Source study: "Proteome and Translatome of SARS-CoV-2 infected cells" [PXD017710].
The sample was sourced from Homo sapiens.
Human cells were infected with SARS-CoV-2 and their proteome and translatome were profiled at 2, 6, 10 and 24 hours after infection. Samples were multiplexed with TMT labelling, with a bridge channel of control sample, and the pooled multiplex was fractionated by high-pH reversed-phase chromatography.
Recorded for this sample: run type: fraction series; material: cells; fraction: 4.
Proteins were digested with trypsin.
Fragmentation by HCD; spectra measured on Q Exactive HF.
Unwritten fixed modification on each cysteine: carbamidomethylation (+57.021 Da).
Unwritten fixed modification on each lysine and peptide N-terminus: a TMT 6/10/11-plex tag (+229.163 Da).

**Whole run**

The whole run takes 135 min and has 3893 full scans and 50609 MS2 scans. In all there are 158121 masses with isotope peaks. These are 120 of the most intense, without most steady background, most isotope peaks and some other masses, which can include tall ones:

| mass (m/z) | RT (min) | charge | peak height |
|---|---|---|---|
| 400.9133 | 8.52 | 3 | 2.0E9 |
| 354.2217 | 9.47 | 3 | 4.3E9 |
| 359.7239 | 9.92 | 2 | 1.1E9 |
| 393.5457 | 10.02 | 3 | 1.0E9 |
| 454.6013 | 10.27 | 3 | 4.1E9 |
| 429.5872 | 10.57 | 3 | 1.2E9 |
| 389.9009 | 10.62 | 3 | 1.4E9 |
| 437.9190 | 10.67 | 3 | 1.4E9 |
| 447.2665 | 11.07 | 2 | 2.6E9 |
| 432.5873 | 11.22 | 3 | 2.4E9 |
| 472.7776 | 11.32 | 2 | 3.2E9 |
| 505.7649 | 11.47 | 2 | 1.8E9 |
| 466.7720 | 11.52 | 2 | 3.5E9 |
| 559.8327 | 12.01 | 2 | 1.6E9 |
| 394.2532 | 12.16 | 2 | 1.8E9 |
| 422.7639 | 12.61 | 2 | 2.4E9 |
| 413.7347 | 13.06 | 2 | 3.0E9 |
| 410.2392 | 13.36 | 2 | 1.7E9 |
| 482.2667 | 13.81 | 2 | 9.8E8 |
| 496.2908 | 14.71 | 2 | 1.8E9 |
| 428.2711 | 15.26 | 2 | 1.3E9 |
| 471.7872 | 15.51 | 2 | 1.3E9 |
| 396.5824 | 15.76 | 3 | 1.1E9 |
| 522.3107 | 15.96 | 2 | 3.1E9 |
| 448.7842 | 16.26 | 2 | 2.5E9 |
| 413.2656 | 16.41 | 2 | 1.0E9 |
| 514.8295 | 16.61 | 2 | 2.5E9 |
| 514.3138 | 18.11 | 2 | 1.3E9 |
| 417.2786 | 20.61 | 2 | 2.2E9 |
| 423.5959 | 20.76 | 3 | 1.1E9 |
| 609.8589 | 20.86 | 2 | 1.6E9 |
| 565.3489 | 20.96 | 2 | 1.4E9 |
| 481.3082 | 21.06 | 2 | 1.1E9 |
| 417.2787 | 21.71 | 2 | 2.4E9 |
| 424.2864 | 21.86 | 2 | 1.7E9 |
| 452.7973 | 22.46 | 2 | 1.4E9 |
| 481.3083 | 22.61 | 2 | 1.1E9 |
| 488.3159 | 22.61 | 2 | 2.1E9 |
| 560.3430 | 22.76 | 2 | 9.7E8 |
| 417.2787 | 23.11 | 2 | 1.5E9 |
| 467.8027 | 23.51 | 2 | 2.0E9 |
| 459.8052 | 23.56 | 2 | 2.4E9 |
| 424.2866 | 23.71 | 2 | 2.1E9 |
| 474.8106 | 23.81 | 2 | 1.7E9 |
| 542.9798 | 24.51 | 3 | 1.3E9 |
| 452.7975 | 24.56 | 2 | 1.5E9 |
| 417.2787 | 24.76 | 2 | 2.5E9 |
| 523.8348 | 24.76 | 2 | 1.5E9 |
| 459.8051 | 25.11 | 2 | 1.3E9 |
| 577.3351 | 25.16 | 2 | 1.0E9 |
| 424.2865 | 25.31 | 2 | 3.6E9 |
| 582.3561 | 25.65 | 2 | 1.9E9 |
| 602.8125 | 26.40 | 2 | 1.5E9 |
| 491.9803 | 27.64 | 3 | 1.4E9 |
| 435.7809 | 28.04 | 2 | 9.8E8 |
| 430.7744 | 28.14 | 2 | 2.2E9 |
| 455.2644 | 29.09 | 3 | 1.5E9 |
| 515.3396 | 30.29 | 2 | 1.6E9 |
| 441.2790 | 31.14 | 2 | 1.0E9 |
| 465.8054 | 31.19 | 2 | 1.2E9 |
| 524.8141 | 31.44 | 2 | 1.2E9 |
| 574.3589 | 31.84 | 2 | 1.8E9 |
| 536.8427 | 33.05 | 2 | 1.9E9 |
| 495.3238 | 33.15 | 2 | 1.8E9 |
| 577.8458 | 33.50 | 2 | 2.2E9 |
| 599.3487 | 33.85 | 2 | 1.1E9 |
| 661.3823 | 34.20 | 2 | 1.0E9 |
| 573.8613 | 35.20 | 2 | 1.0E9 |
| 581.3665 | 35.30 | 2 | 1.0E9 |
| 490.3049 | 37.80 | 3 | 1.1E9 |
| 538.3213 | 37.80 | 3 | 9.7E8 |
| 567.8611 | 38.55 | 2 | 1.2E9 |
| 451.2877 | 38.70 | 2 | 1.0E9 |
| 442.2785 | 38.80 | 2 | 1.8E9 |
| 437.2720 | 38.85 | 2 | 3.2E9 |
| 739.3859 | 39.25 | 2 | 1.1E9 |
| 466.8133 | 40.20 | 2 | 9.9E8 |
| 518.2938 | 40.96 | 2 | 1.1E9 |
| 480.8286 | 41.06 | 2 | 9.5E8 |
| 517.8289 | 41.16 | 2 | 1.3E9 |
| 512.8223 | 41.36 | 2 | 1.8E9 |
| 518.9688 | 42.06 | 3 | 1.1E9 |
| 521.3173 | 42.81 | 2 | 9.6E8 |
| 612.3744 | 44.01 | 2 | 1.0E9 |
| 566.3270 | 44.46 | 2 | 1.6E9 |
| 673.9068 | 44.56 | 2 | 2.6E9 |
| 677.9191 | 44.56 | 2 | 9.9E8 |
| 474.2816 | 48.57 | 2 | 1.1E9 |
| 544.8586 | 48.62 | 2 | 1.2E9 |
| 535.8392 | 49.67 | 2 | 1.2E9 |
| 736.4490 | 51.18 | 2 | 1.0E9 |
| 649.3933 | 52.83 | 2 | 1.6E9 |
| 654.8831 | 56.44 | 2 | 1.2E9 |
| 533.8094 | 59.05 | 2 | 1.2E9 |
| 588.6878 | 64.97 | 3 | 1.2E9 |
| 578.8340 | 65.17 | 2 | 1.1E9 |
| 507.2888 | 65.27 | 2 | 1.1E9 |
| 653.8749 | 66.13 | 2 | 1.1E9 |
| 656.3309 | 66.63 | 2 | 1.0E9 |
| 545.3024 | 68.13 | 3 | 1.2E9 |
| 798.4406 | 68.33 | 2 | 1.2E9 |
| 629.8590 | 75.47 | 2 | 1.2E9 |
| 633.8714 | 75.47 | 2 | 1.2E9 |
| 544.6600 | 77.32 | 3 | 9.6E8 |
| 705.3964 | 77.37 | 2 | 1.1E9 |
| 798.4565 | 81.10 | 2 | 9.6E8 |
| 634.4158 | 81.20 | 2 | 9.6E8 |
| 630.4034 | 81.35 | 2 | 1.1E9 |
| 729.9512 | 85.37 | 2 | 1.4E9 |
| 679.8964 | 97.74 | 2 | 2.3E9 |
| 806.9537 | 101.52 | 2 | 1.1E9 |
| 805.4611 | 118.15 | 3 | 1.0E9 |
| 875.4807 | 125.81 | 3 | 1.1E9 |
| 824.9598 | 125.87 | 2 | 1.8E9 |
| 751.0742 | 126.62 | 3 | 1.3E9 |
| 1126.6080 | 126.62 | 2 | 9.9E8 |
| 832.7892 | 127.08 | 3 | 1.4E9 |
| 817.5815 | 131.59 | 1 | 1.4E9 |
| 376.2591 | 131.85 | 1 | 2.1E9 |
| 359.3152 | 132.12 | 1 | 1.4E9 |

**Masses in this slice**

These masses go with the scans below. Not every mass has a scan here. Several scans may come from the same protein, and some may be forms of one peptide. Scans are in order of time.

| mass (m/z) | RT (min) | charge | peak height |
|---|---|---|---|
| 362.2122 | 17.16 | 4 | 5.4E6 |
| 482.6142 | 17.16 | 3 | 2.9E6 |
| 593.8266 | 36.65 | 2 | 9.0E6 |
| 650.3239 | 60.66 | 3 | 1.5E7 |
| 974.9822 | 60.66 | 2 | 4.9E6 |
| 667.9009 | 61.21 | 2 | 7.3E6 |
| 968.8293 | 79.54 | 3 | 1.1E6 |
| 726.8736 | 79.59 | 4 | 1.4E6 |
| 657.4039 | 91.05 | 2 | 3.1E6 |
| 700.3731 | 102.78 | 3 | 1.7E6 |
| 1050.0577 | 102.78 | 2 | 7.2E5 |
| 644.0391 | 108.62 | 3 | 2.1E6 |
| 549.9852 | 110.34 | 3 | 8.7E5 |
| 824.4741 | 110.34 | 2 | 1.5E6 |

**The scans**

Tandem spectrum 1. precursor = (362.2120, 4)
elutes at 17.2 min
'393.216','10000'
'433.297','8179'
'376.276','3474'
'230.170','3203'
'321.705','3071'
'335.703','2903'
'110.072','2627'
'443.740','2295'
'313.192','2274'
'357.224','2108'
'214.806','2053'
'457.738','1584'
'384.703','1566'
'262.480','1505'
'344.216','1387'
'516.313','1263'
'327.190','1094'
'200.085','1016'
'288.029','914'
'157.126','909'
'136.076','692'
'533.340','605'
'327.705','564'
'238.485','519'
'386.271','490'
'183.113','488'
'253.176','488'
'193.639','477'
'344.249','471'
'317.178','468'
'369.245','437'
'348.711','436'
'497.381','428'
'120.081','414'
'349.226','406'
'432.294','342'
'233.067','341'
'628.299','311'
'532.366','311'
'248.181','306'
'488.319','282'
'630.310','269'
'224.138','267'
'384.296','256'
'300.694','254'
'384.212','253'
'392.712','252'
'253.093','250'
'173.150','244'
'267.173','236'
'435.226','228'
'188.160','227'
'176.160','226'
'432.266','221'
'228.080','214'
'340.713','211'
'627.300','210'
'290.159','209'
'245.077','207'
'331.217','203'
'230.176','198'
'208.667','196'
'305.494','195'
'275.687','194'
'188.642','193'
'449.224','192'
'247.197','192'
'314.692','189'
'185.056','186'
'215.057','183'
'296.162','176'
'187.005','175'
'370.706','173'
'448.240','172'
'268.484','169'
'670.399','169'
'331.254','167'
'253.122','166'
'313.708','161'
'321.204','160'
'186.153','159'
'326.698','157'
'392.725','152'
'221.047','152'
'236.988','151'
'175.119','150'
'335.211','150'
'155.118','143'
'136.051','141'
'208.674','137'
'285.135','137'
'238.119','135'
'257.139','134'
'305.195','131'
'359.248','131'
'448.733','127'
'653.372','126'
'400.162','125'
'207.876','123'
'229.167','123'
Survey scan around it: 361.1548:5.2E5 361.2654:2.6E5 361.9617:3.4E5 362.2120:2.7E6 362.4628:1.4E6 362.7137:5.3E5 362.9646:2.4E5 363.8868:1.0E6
Labelled peaks: 110.072 imm. H, 120.081 imm. F, 188.642 y1^2, 193.639 b1^2, 224.138 b3^3, 230.170 tag ion, 245.077 internal-DE, 253.093 internal-HD, 257.139 internal-FH-CO, 262.480 b4^3, 267.173 b2^2, 285.135 internal-FH, 305.494 b5^3, 326.698 b3-H2O^2, 327.190 b3-NH3^2, 335.703 b3^2, 359.248 y1-NH3, 376.276 y1, 384.212 b4-H2O^2, 384.703 b4-NH3^2, 386.271 b1, 393.216 b4^2, 400.162 internal-FHD, 433.297 y2, 448.240 y6-H2O^2, 448.733 b5-H2O^2, 449.224 b5-NH3^2, 457.738 b5^2, 516.313 b2-NH3, 532.366 y3, 533.340 b2, 653.372 b3-NH3, 670.399 b3
Assignment: RFHDEVGK
ID confidence: secure
From: ADP-ribosylation factor-binding protein GGA1 (GGA1, Q9UJY5)

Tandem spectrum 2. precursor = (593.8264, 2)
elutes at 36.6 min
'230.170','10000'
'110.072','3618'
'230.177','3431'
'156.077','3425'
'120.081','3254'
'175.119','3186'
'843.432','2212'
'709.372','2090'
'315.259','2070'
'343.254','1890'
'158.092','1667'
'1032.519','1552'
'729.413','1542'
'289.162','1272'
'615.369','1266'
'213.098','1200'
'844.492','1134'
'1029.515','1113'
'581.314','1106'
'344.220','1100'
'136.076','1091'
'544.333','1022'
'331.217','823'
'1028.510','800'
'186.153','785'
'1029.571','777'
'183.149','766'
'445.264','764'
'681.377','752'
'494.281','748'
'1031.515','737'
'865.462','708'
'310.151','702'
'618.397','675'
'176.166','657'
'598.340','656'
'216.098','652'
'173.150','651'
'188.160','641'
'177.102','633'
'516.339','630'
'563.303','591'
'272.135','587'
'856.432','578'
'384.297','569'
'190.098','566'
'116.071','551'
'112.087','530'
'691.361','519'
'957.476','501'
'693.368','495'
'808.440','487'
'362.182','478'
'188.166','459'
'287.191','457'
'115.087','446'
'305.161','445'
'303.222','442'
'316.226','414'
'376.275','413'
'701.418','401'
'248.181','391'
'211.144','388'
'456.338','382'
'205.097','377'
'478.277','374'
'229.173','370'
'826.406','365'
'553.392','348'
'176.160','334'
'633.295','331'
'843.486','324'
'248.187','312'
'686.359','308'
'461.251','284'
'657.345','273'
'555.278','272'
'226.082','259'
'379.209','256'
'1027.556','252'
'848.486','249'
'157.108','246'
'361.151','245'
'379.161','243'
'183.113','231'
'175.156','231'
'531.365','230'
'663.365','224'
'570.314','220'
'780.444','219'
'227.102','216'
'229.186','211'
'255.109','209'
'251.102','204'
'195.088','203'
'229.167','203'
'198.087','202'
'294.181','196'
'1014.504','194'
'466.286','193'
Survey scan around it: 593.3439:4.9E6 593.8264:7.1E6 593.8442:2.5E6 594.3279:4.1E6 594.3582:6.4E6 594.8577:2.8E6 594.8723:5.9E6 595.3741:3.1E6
Labelled peaks: 112.087 imm. R-NH3, 120.081 imm. F, 136.076 imm. Y, 157.108 y1-H2O, 158.092 y1-NH3, 175.119 y1, 230.170 tag ion, 303.222 a1, 305.161 y2-NH3, 331.217 b1, 361.151 internal-YSQ-H2O, 362.182 y3-NH3, 379.161 internal-YSQ, 379.209 y3, 461.251 y4-NH3, 466.286 a2, 478.277 y4, 494.281 b2, 563.303 b3-H2O, 581.314 b3, 681.377 a4, 691.361 b4-H2O, 693.368 y6, 709.372 b4, 780.444 a5, 808.440 b5, 856.432 y7, 865.462 b6
Assignment: TYSQVGFR
ID confidence: secure
From: Mitochondrial ornithine transporter 1 (SLC25A15, Q9Y619)

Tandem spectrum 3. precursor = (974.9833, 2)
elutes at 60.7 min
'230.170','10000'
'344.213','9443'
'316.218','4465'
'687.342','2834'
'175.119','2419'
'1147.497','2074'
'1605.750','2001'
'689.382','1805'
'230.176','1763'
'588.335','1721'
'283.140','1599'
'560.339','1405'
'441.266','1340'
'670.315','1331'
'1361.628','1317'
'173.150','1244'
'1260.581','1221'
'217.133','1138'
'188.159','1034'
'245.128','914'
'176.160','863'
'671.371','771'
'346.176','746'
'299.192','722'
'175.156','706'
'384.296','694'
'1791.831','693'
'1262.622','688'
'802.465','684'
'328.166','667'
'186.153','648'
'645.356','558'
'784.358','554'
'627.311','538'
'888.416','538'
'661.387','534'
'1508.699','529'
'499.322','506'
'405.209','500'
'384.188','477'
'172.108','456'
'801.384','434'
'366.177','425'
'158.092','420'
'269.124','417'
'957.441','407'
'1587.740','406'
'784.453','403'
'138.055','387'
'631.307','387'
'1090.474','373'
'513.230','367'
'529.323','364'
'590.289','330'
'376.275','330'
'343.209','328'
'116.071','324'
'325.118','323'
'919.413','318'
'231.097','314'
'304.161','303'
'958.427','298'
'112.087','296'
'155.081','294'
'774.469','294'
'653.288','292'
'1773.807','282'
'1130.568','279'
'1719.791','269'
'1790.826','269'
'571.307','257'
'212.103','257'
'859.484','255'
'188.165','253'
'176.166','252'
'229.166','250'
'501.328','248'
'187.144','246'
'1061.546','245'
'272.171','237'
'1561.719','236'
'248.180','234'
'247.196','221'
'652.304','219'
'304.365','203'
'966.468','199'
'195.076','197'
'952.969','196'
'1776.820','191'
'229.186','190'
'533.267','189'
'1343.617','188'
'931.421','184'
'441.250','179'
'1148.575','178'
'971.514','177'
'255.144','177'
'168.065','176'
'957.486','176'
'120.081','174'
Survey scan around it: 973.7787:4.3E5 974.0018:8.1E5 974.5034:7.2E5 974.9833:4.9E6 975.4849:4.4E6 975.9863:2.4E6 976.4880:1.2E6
Labelled peaks: 112.087 imm. R-NH3, 120.081 imm. F, 155.081 internal-PG, 158.092 y1-NH3, 175.119 y1, 212.103 internal-NP, 217.133 internal-PF-CO, 230.170 tag ion, 231.097 internal-TE, 245.128 internal-PF, 269.124 internal-NPG, 283.140 internal-PGQ, 304.161 y2, 316.218 a1, 328.166 internal-PFT-H2O, 344.213 b1, 346.176 internal-PFT, 384.188 internal-PGQT, 405.209 y3, 441.266 b2, 513.230 internal-PGQTE, 533.267 y4, 560.339 a3, 571.307 b3-NH3, 588.335 b3, 590.289 y5, 631.307 internal-PFTLGD, 661.387 a4, 670.315 y6-NH3, 671.371 b4-H2O, 687.342 y6, 689.382 b4, 774.469 a5, 784.358 y7-NH3, 784.453 b5-H2O, 801.384 y7, 802.465 b5, 859.484 b6, 888.416 y8, 957.441 y9-H2O, 957.486 b7-NH3, 958.427 y9-NH3, 966.468 precursor-NH3^2, 1061.546 b8, 1090.474 y10, 1130.568 b9-H2O, 1147.497 y11, 1148.575 b9, 1260.581 y12, 1262.622 b10, 1343.617 y13-H2O, 1361.628 y13, 1508.699 y14, 1587.740 y15-H2O, 1605.750 y15
Assignment: NPFTLGDSSNPGQTER
ID confidence: secure
From: Zinc finger protein ZPR1 (ZPR1, O75312)

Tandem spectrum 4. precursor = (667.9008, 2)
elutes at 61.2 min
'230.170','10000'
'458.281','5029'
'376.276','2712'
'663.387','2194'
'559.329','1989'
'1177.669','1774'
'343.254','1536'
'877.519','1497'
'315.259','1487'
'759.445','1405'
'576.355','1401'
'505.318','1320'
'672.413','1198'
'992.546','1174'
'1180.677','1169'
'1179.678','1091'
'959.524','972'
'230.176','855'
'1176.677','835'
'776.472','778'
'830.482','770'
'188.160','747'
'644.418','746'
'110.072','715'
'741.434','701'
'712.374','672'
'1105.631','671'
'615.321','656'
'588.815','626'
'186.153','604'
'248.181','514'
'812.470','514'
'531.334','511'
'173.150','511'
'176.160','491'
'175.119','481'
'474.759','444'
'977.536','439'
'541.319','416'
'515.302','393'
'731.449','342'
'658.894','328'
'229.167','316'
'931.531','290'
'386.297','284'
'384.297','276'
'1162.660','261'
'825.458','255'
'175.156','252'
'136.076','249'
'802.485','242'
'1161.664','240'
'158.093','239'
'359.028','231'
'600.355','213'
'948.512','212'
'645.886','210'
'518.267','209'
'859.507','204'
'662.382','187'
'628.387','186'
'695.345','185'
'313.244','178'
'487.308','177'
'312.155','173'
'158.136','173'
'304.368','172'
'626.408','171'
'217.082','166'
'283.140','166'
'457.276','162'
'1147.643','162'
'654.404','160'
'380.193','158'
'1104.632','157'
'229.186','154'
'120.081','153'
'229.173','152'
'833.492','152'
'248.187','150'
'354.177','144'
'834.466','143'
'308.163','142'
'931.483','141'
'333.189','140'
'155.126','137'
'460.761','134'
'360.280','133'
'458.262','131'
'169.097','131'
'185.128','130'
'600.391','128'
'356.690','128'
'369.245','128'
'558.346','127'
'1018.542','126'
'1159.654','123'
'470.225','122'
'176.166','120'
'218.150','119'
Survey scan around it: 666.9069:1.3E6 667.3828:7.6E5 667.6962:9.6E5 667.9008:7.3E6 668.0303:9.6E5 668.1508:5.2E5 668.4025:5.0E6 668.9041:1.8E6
Labelled peaks: 217.082 internal-DT, 230.170 tag ion, 315.259 a1, 343.254 b1, 376.276 y1, 458.281 b2, 487.308 y2-H2O, 505.318 y2, 531.334 a3, 541.319 b3-H2O, 558.346 y3-H2O, 559.329 b3, 576.355 y3, 644.418 a4, 654.404 b4-H2O, 658.894 precursor-H2O^2, 663.387 y4, 672.413 b4, 731.449 a5, 741.434 b5-H2O, 759.445 b5, 776.472 y5, 802.485 a6, 812.470 b6-H2O, 830.482 b6, 859.507 y6-H2O, 877.519 y6, 931.531 a7, 959.524 b7, 992.546 y7
Assignment: LDTLSAEK
ID confidence: secure
From: Huntingtin-interacting protein 1-related protein (HIP1R, O75146)

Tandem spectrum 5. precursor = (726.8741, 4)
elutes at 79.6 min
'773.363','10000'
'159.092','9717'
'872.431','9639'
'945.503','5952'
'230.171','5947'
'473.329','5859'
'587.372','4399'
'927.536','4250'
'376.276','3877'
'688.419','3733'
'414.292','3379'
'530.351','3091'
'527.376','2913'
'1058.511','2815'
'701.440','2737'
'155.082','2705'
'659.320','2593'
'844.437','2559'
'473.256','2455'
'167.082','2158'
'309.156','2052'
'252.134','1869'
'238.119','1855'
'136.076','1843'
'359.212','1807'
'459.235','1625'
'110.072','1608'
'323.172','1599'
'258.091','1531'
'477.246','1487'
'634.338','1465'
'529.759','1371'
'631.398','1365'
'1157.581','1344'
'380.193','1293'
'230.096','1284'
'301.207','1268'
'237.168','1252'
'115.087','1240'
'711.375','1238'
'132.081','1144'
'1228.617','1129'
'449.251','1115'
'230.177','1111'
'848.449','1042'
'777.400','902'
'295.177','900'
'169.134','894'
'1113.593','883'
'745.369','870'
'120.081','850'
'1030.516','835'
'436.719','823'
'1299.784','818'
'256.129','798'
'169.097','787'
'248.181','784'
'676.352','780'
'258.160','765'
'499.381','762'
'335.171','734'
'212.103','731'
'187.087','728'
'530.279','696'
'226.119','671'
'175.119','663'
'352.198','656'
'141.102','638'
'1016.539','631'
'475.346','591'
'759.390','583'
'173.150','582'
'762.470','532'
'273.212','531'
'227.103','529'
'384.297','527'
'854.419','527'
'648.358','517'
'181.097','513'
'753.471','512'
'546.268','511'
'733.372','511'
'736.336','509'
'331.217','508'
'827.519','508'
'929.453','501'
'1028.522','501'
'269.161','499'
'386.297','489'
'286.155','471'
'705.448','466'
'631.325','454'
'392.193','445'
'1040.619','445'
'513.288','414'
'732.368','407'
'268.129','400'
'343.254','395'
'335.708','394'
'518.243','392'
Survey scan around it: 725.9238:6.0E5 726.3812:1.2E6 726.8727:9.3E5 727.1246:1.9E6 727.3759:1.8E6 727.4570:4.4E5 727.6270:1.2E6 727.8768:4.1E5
Labelled peaks: 141.102 internal-AP-CO, 155.082 internal-PG, 159.092 imm. W, 169.097 internal-AP, 212.103 internal-GPG, 226.119 internal-APG, 230.096 internal-PC-CO, 230.171 tag ion, 237.168 y2^2, 238.119 internal-APS-H2O, 252.134 internal-PGP, 256.129 internal-APS, 258.091 internal-PC, 258.160 internal-VW-CO, 286.155 internal-VW, 309.156 internal-PGPG, 323.172 internal-APGP, 331.217 a1, 335.708 y5-H2O^2, 359.212 b1, 376.276 y1, 473.256 b2, 473.329 y2, 477.246 internal-PGPGPA, 530.279 b3, 530.351 y3, 587.372 y4, 631.325 a4, 634.338 y11^2, 659.320 b4, 688.419 y5, 711.375 y13^2, 745.369 a5, 773.363 b5, 844.437 a6, 848.449 y6, 854.419 b6-H2O, 872.431 b6, 945.503 y7, 1016.539 y8, 1030.516 a7, 1058.511 b7, 1113.593 y9, 1157.581 b8, 1228.617 b9
Assignment: ENGENVWVAPSAPGPGPAPCTGGPK
ID confidence: secure
From: Signal-transducing adaptor protein 2 (STAP2, Q9UGK3)

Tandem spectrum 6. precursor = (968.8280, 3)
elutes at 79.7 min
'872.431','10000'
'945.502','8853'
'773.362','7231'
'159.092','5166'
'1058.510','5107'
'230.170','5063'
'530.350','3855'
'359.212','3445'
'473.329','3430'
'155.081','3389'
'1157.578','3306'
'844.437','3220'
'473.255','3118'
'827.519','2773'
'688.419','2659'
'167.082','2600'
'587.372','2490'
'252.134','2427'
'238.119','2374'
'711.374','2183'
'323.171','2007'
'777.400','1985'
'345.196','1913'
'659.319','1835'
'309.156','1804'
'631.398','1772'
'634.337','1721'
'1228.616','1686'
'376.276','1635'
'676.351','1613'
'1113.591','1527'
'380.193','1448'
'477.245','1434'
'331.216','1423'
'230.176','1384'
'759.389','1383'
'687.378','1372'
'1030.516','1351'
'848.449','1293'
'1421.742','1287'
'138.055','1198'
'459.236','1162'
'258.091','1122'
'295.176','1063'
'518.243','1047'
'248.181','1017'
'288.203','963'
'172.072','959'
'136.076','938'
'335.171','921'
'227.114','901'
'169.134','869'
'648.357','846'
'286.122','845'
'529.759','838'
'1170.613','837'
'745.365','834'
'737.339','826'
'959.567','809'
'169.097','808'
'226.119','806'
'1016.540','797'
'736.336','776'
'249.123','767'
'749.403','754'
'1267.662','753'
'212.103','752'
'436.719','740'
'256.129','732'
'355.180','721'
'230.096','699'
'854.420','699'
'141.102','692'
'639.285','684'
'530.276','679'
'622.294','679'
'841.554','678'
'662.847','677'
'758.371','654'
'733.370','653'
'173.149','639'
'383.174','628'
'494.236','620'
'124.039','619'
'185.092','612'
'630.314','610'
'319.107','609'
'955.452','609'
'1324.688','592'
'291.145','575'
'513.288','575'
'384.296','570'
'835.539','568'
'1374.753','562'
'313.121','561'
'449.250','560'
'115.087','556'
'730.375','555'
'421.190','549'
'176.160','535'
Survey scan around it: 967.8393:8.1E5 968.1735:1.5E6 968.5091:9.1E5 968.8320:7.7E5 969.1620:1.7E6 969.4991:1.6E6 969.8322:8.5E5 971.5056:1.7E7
Same neutral mass as scan 5, at another charge and at about the same time. Shared peaks include that scan's y4, y5, y6, y7, y8, y9, y11^2 and y13^2.
Labelled peaks: 141.102 internal-AP-CO, 155.081 internal-PG, 159.092 imm. W, 167.082 internal-PS-H2O, 169.097 internal-AP, 172.072 internal-NG, 185.092 internal-PS, 212.103 internal-GPG, 226.119 internal-APG, 230.096 internal-PC-CO, 230.170 tag ion, 238.119 internal-APS-H2O, 252.134 internal-PGP, 256.129 internal-APS, 258.091 internal-PC, 309.156 internal-PGPG, 319.107 internal-CTG, 323.171 internal-APGP, 331.216 a1, 359.212 b1, 376.276 y1, 473.255 b2, 473.329 y2, 477.245 internal-PGPGPA, 530.276 b3, 530.350 y3, 587.372 y4, 634.337 y11^2, 659.319 b4, 662.847 y12^2, 688.419 y5, 711.374 y13^2, 745.365 a5, 773.362 b5, 844.437 a6, 848.449 y6, 854.420 b6-H2O, 872.431 b6, 945.502 y7, 1016.540 y8, 1030.516 a7, 1058.510 b7, 1113.591 y9, 1157.578 b8, 1170.613 y10, 1228.616 b9, 1267.662 y11, 1324.688 y12, 1421.742 y13
Assignment: ENGENVWVAPSAPGPGPAPCTGGPK
ID confidence: secure
From: Signal-transducing adaptor protein 2 (STAP2, Q9UGK3)

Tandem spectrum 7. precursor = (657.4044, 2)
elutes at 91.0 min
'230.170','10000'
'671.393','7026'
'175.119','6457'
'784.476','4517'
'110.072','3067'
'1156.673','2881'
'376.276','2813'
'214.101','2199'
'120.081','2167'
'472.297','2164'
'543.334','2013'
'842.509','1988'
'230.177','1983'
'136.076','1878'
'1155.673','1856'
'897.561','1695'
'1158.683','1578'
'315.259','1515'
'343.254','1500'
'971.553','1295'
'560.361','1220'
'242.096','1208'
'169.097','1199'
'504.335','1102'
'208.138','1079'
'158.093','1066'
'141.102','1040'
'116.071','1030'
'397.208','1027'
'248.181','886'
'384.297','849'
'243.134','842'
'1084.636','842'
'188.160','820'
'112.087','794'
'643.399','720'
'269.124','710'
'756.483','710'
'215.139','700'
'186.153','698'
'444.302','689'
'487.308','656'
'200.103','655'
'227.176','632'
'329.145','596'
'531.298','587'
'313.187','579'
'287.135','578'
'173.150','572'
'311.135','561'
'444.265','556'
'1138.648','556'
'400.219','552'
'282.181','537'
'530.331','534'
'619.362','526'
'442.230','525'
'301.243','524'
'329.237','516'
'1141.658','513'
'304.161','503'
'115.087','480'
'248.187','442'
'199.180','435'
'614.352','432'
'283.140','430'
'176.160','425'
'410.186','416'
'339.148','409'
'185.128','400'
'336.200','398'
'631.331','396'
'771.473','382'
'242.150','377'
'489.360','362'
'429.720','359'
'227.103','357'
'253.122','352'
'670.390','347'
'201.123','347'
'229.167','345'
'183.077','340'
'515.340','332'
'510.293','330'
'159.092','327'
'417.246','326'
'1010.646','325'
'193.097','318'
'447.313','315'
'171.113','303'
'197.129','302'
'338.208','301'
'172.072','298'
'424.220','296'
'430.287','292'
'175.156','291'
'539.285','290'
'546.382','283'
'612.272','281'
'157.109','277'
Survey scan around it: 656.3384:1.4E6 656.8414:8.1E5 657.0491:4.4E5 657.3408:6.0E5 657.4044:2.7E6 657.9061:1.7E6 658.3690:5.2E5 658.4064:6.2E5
Labelled peaks: 112.087 imm. R-NH3, 157.109 y1-H2O, 158.093 y1-NH3, 175.119 y1, 230.170 tag ion, 287.135 y2-NH3, 304.161 y2, 311.135 internal-EAQ-H2O, 313.187 internal-AQL, 315.259 a1, 329.145 internal-EAQ, 343.254 b1, 400.219 y3-NH3, 417.246 y3, 442.230 internal-EAQL, 444.302 a2, 472.297 b2, 515.340 a3, 530.331 y4, 543.334 b3, 643.399 a4, 671.393 b4, 756.483 a5, 771.473 y6, 784.476 b5, 842.509 y7, 897.561 b6, 971.553 y8, 1010.646 b7
Assignment: LEAQLLLER
ID confidence: secure
From: Signal-transducing adaptor protein 2 (STAP2, Q9UGK3)

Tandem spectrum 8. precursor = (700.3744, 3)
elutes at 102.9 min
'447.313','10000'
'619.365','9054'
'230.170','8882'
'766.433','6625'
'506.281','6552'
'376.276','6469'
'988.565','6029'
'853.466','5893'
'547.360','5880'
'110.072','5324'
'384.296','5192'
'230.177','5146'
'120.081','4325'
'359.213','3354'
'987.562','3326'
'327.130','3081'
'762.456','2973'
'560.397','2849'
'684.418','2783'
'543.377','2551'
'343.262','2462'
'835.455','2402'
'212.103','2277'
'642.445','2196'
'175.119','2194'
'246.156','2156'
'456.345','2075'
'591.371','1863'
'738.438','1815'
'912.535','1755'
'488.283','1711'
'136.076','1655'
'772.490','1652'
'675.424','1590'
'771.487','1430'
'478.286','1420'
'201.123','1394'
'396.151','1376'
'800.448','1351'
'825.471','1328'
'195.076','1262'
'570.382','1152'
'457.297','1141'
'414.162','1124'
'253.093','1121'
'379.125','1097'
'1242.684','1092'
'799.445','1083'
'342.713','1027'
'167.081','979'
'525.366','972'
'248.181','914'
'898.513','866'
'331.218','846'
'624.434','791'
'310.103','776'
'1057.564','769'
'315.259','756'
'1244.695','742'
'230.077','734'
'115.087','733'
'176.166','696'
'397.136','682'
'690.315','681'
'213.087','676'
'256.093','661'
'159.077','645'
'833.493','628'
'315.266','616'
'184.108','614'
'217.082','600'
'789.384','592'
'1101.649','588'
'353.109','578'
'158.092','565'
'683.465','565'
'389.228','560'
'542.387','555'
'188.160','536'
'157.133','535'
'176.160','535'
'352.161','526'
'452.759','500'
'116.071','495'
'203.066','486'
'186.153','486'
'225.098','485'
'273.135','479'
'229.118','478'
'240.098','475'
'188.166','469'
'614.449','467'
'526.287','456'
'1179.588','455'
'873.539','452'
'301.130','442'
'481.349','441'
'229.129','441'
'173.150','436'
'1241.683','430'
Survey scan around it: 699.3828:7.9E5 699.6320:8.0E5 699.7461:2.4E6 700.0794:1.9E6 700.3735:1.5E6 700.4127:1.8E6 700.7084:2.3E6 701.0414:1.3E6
Labelled peaks: 120.081 imm. F, 230.170 tag ion, 327.130 internal-PND, 331.218 a1, 359.213 b1, 376.276 y1, 414.162 internal-SPND, 447.313 y2, 478.286 a2, 506.281 b2, 542.387 y3-H2O, 560.397 y3, 591.371 a3, 619.365 b3, 675.424 y4, 738.438 a4, 762.456 y5, 766.433 b4, 825.471 a5, 833.493 y6, 835.455 b5-H2O, 853.466 b5, 1179.588 b8
Assignment: EFLFSPNDSASDIAK
ID confidence: secure
From: Ubiquitin-like protein 3 (UBL3, O95164)

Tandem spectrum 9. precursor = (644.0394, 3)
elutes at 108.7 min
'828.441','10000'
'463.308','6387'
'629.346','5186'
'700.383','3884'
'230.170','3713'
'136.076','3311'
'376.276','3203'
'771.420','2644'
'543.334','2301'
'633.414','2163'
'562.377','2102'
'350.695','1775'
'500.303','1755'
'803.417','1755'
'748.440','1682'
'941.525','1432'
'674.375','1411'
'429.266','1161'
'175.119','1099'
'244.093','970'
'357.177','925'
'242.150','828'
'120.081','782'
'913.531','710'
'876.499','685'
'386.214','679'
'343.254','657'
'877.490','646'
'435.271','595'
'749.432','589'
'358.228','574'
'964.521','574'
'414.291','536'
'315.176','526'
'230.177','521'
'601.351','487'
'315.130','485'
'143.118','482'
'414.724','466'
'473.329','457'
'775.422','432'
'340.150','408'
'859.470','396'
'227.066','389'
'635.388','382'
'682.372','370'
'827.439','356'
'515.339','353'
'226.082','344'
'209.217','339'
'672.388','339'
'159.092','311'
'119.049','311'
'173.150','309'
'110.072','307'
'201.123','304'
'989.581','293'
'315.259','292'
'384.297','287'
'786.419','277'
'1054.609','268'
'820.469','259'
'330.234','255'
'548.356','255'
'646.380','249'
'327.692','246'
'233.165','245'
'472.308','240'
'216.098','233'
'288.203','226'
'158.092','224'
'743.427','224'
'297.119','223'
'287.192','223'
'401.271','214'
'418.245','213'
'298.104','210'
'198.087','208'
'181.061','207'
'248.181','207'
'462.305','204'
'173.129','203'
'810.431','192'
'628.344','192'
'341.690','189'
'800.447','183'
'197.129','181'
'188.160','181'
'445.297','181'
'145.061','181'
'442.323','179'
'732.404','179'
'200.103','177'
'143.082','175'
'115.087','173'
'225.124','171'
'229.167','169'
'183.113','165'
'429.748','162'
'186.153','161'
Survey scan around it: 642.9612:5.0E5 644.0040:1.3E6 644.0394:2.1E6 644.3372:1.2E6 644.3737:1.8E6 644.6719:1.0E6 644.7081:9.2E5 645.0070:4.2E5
Labelled peaks: 115.087 internal-AA-CO, 143.082 internal-AA, 200.103 internal-AAG, 216.098 internal-QD-CO, 230.170 tag ion, 242.150 internal-LQ, 244.093 internal-QD, 287.192 b1, 315.130 internal-QDA, 330.234 a2, 357.177 internal-LQD, 358.228 b2, 376.276 y1, 401.271 a3, 429.266 b3, 429.748 y6-H2O^2, 445.297 y2-H2O, 463.308 y2, 472.308 a4, 500.303 b4, 562.377 y3, 601.351 a5, 629.346 b5, 633.414 y4, 672.388 a6, 682.372 b6-H2O, 700.383 b6, 743.427 a7, 748.440 y5, 771.420 b7, 800.447 a8, 810.431 b8-H2O, 828.441 b8, 859.470 y6-NH3, 876.499 y6, 913.531 a9, 941.525 b9, 989.581 y7, 1054.609 b10
Assignment: GAAAEAAGILQDAVSK
ID confidence: secure
From: Huntingtin-interacting protein 1-related protein (HIP1R, O75146)

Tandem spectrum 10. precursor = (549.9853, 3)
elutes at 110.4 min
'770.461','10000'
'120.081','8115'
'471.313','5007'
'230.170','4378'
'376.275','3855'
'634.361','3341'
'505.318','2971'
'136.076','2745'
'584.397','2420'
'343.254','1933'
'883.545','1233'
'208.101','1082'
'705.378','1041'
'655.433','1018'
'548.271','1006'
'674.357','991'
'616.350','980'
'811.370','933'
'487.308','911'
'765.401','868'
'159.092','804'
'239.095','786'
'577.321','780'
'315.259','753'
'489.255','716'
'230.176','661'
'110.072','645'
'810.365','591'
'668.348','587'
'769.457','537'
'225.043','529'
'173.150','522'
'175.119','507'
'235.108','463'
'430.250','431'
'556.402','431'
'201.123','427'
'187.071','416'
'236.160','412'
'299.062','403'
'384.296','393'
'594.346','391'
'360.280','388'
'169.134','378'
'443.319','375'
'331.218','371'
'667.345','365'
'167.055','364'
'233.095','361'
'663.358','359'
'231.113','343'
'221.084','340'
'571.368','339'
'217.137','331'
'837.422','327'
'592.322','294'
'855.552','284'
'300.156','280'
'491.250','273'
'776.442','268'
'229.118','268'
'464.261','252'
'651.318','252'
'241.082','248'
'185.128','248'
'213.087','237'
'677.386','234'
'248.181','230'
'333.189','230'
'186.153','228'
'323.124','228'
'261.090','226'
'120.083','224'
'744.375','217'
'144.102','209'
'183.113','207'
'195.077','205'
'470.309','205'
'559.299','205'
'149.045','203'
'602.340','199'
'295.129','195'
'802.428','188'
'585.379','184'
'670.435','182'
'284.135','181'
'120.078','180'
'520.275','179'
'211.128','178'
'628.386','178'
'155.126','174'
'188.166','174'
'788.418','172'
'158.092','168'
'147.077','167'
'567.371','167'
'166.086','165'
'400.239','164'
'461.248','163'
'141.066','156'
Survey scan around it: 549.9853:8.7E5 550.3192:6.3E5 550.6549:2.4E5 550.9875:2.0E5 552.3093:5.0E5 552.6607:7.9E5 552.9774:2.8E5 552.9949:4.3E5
Labelled peaks: 185.128 internal-IA, 187.071 internal-AD, 201.123 internal-DL-CO, 229.118 internal-DL, 230.170 tag ion, 233.095 internal-ME-CO, 261.090 internal-ME, 300.156 internal-IAD, 315.259 a1, 343.254 b1, 376.275 y1, 443.319 a2, 471.313 b2, 487.308 y2-H2O, 505.318 y2, 556.402 a3, 567.371 b3-NH3, 584.397 b3, 616.350 y3-H2O, 634.361 y3, 655.433 b4, 765.401 y4, 770.461 b5, 855.552 a6, 883.545 b6
Assignment: IQIADLMEEK
ID confidence: secure
From: Pyrin and HIN domain-containing protein 1 (PYHIN1, Q6K0P9) (or a close relative)

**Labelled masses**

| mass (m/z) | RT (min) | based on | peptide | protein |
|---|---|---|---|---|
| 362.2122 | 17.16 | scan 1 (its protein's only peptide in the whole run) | RFHDEVGK | GGA1 (rests on one peptide) |
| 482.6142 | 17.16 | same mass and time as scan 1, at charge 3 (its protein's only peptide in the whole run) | RFHDEVGK | GGA1 (rests on one peptide) |
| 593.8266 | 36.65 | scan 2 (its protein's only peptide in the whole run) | TYSQVGFR | SLC25A15 (rests on one peptide) |
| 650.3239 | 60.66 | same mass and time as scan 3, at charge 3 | NPFTLGDSSNPGQTER | ZPR1 |
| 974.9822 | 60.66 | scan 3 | NPFTLGDSSNPGQTER | ZPR1 |
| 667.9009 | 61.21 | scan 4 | LDTLSAEK | HIP1R |
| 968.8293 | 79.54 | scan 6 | ENGENVWVAPSAPGPGPAPCTGGPK | STAP2 |
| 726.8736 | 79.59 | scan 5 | ENGENVWVAPSAPGPGPAPCTGGPK | STAP2 |
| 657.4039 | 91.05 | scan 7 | LEAQLLLER | STAP2 |
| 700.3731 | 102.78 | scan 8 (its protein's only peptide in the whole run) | EFLFSPNDSASDIAK | UBL3 (rests on one peptide) |
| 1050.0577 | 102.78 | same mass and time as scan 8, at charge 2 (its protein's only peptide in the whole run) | EFLFSPNDSASDIAK | UBL3 (rests on one peptide) |
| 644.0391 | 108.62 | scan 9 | GAAAEAAGILQDAVSK | HIP1R |
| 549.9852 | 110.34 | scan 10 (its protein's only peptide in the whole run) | IQIADLMEEK | PYHIN1 (or a close relative) (rests on one peptide) |
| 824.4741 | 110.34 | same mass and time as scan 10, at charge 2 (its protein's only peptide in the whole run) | IQIADLMEEK | PYHIN1 (or a close relative) (rests on one peptide) |

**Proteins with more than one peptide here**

- Scans 4 and 9: 2 peptides of Huntingtin-interacting protein 1-related protein (HIP1R, O75146). These scans cover residues 549-556 and 626-641 of its 1068 residues.
- Scans 5, 6 and 7: 2 peptides of Signal-transducing adaptor protein 2 (STAP2, Q9UGK3). These scans cover residues 160-168 and 262-286 of its 403 residues.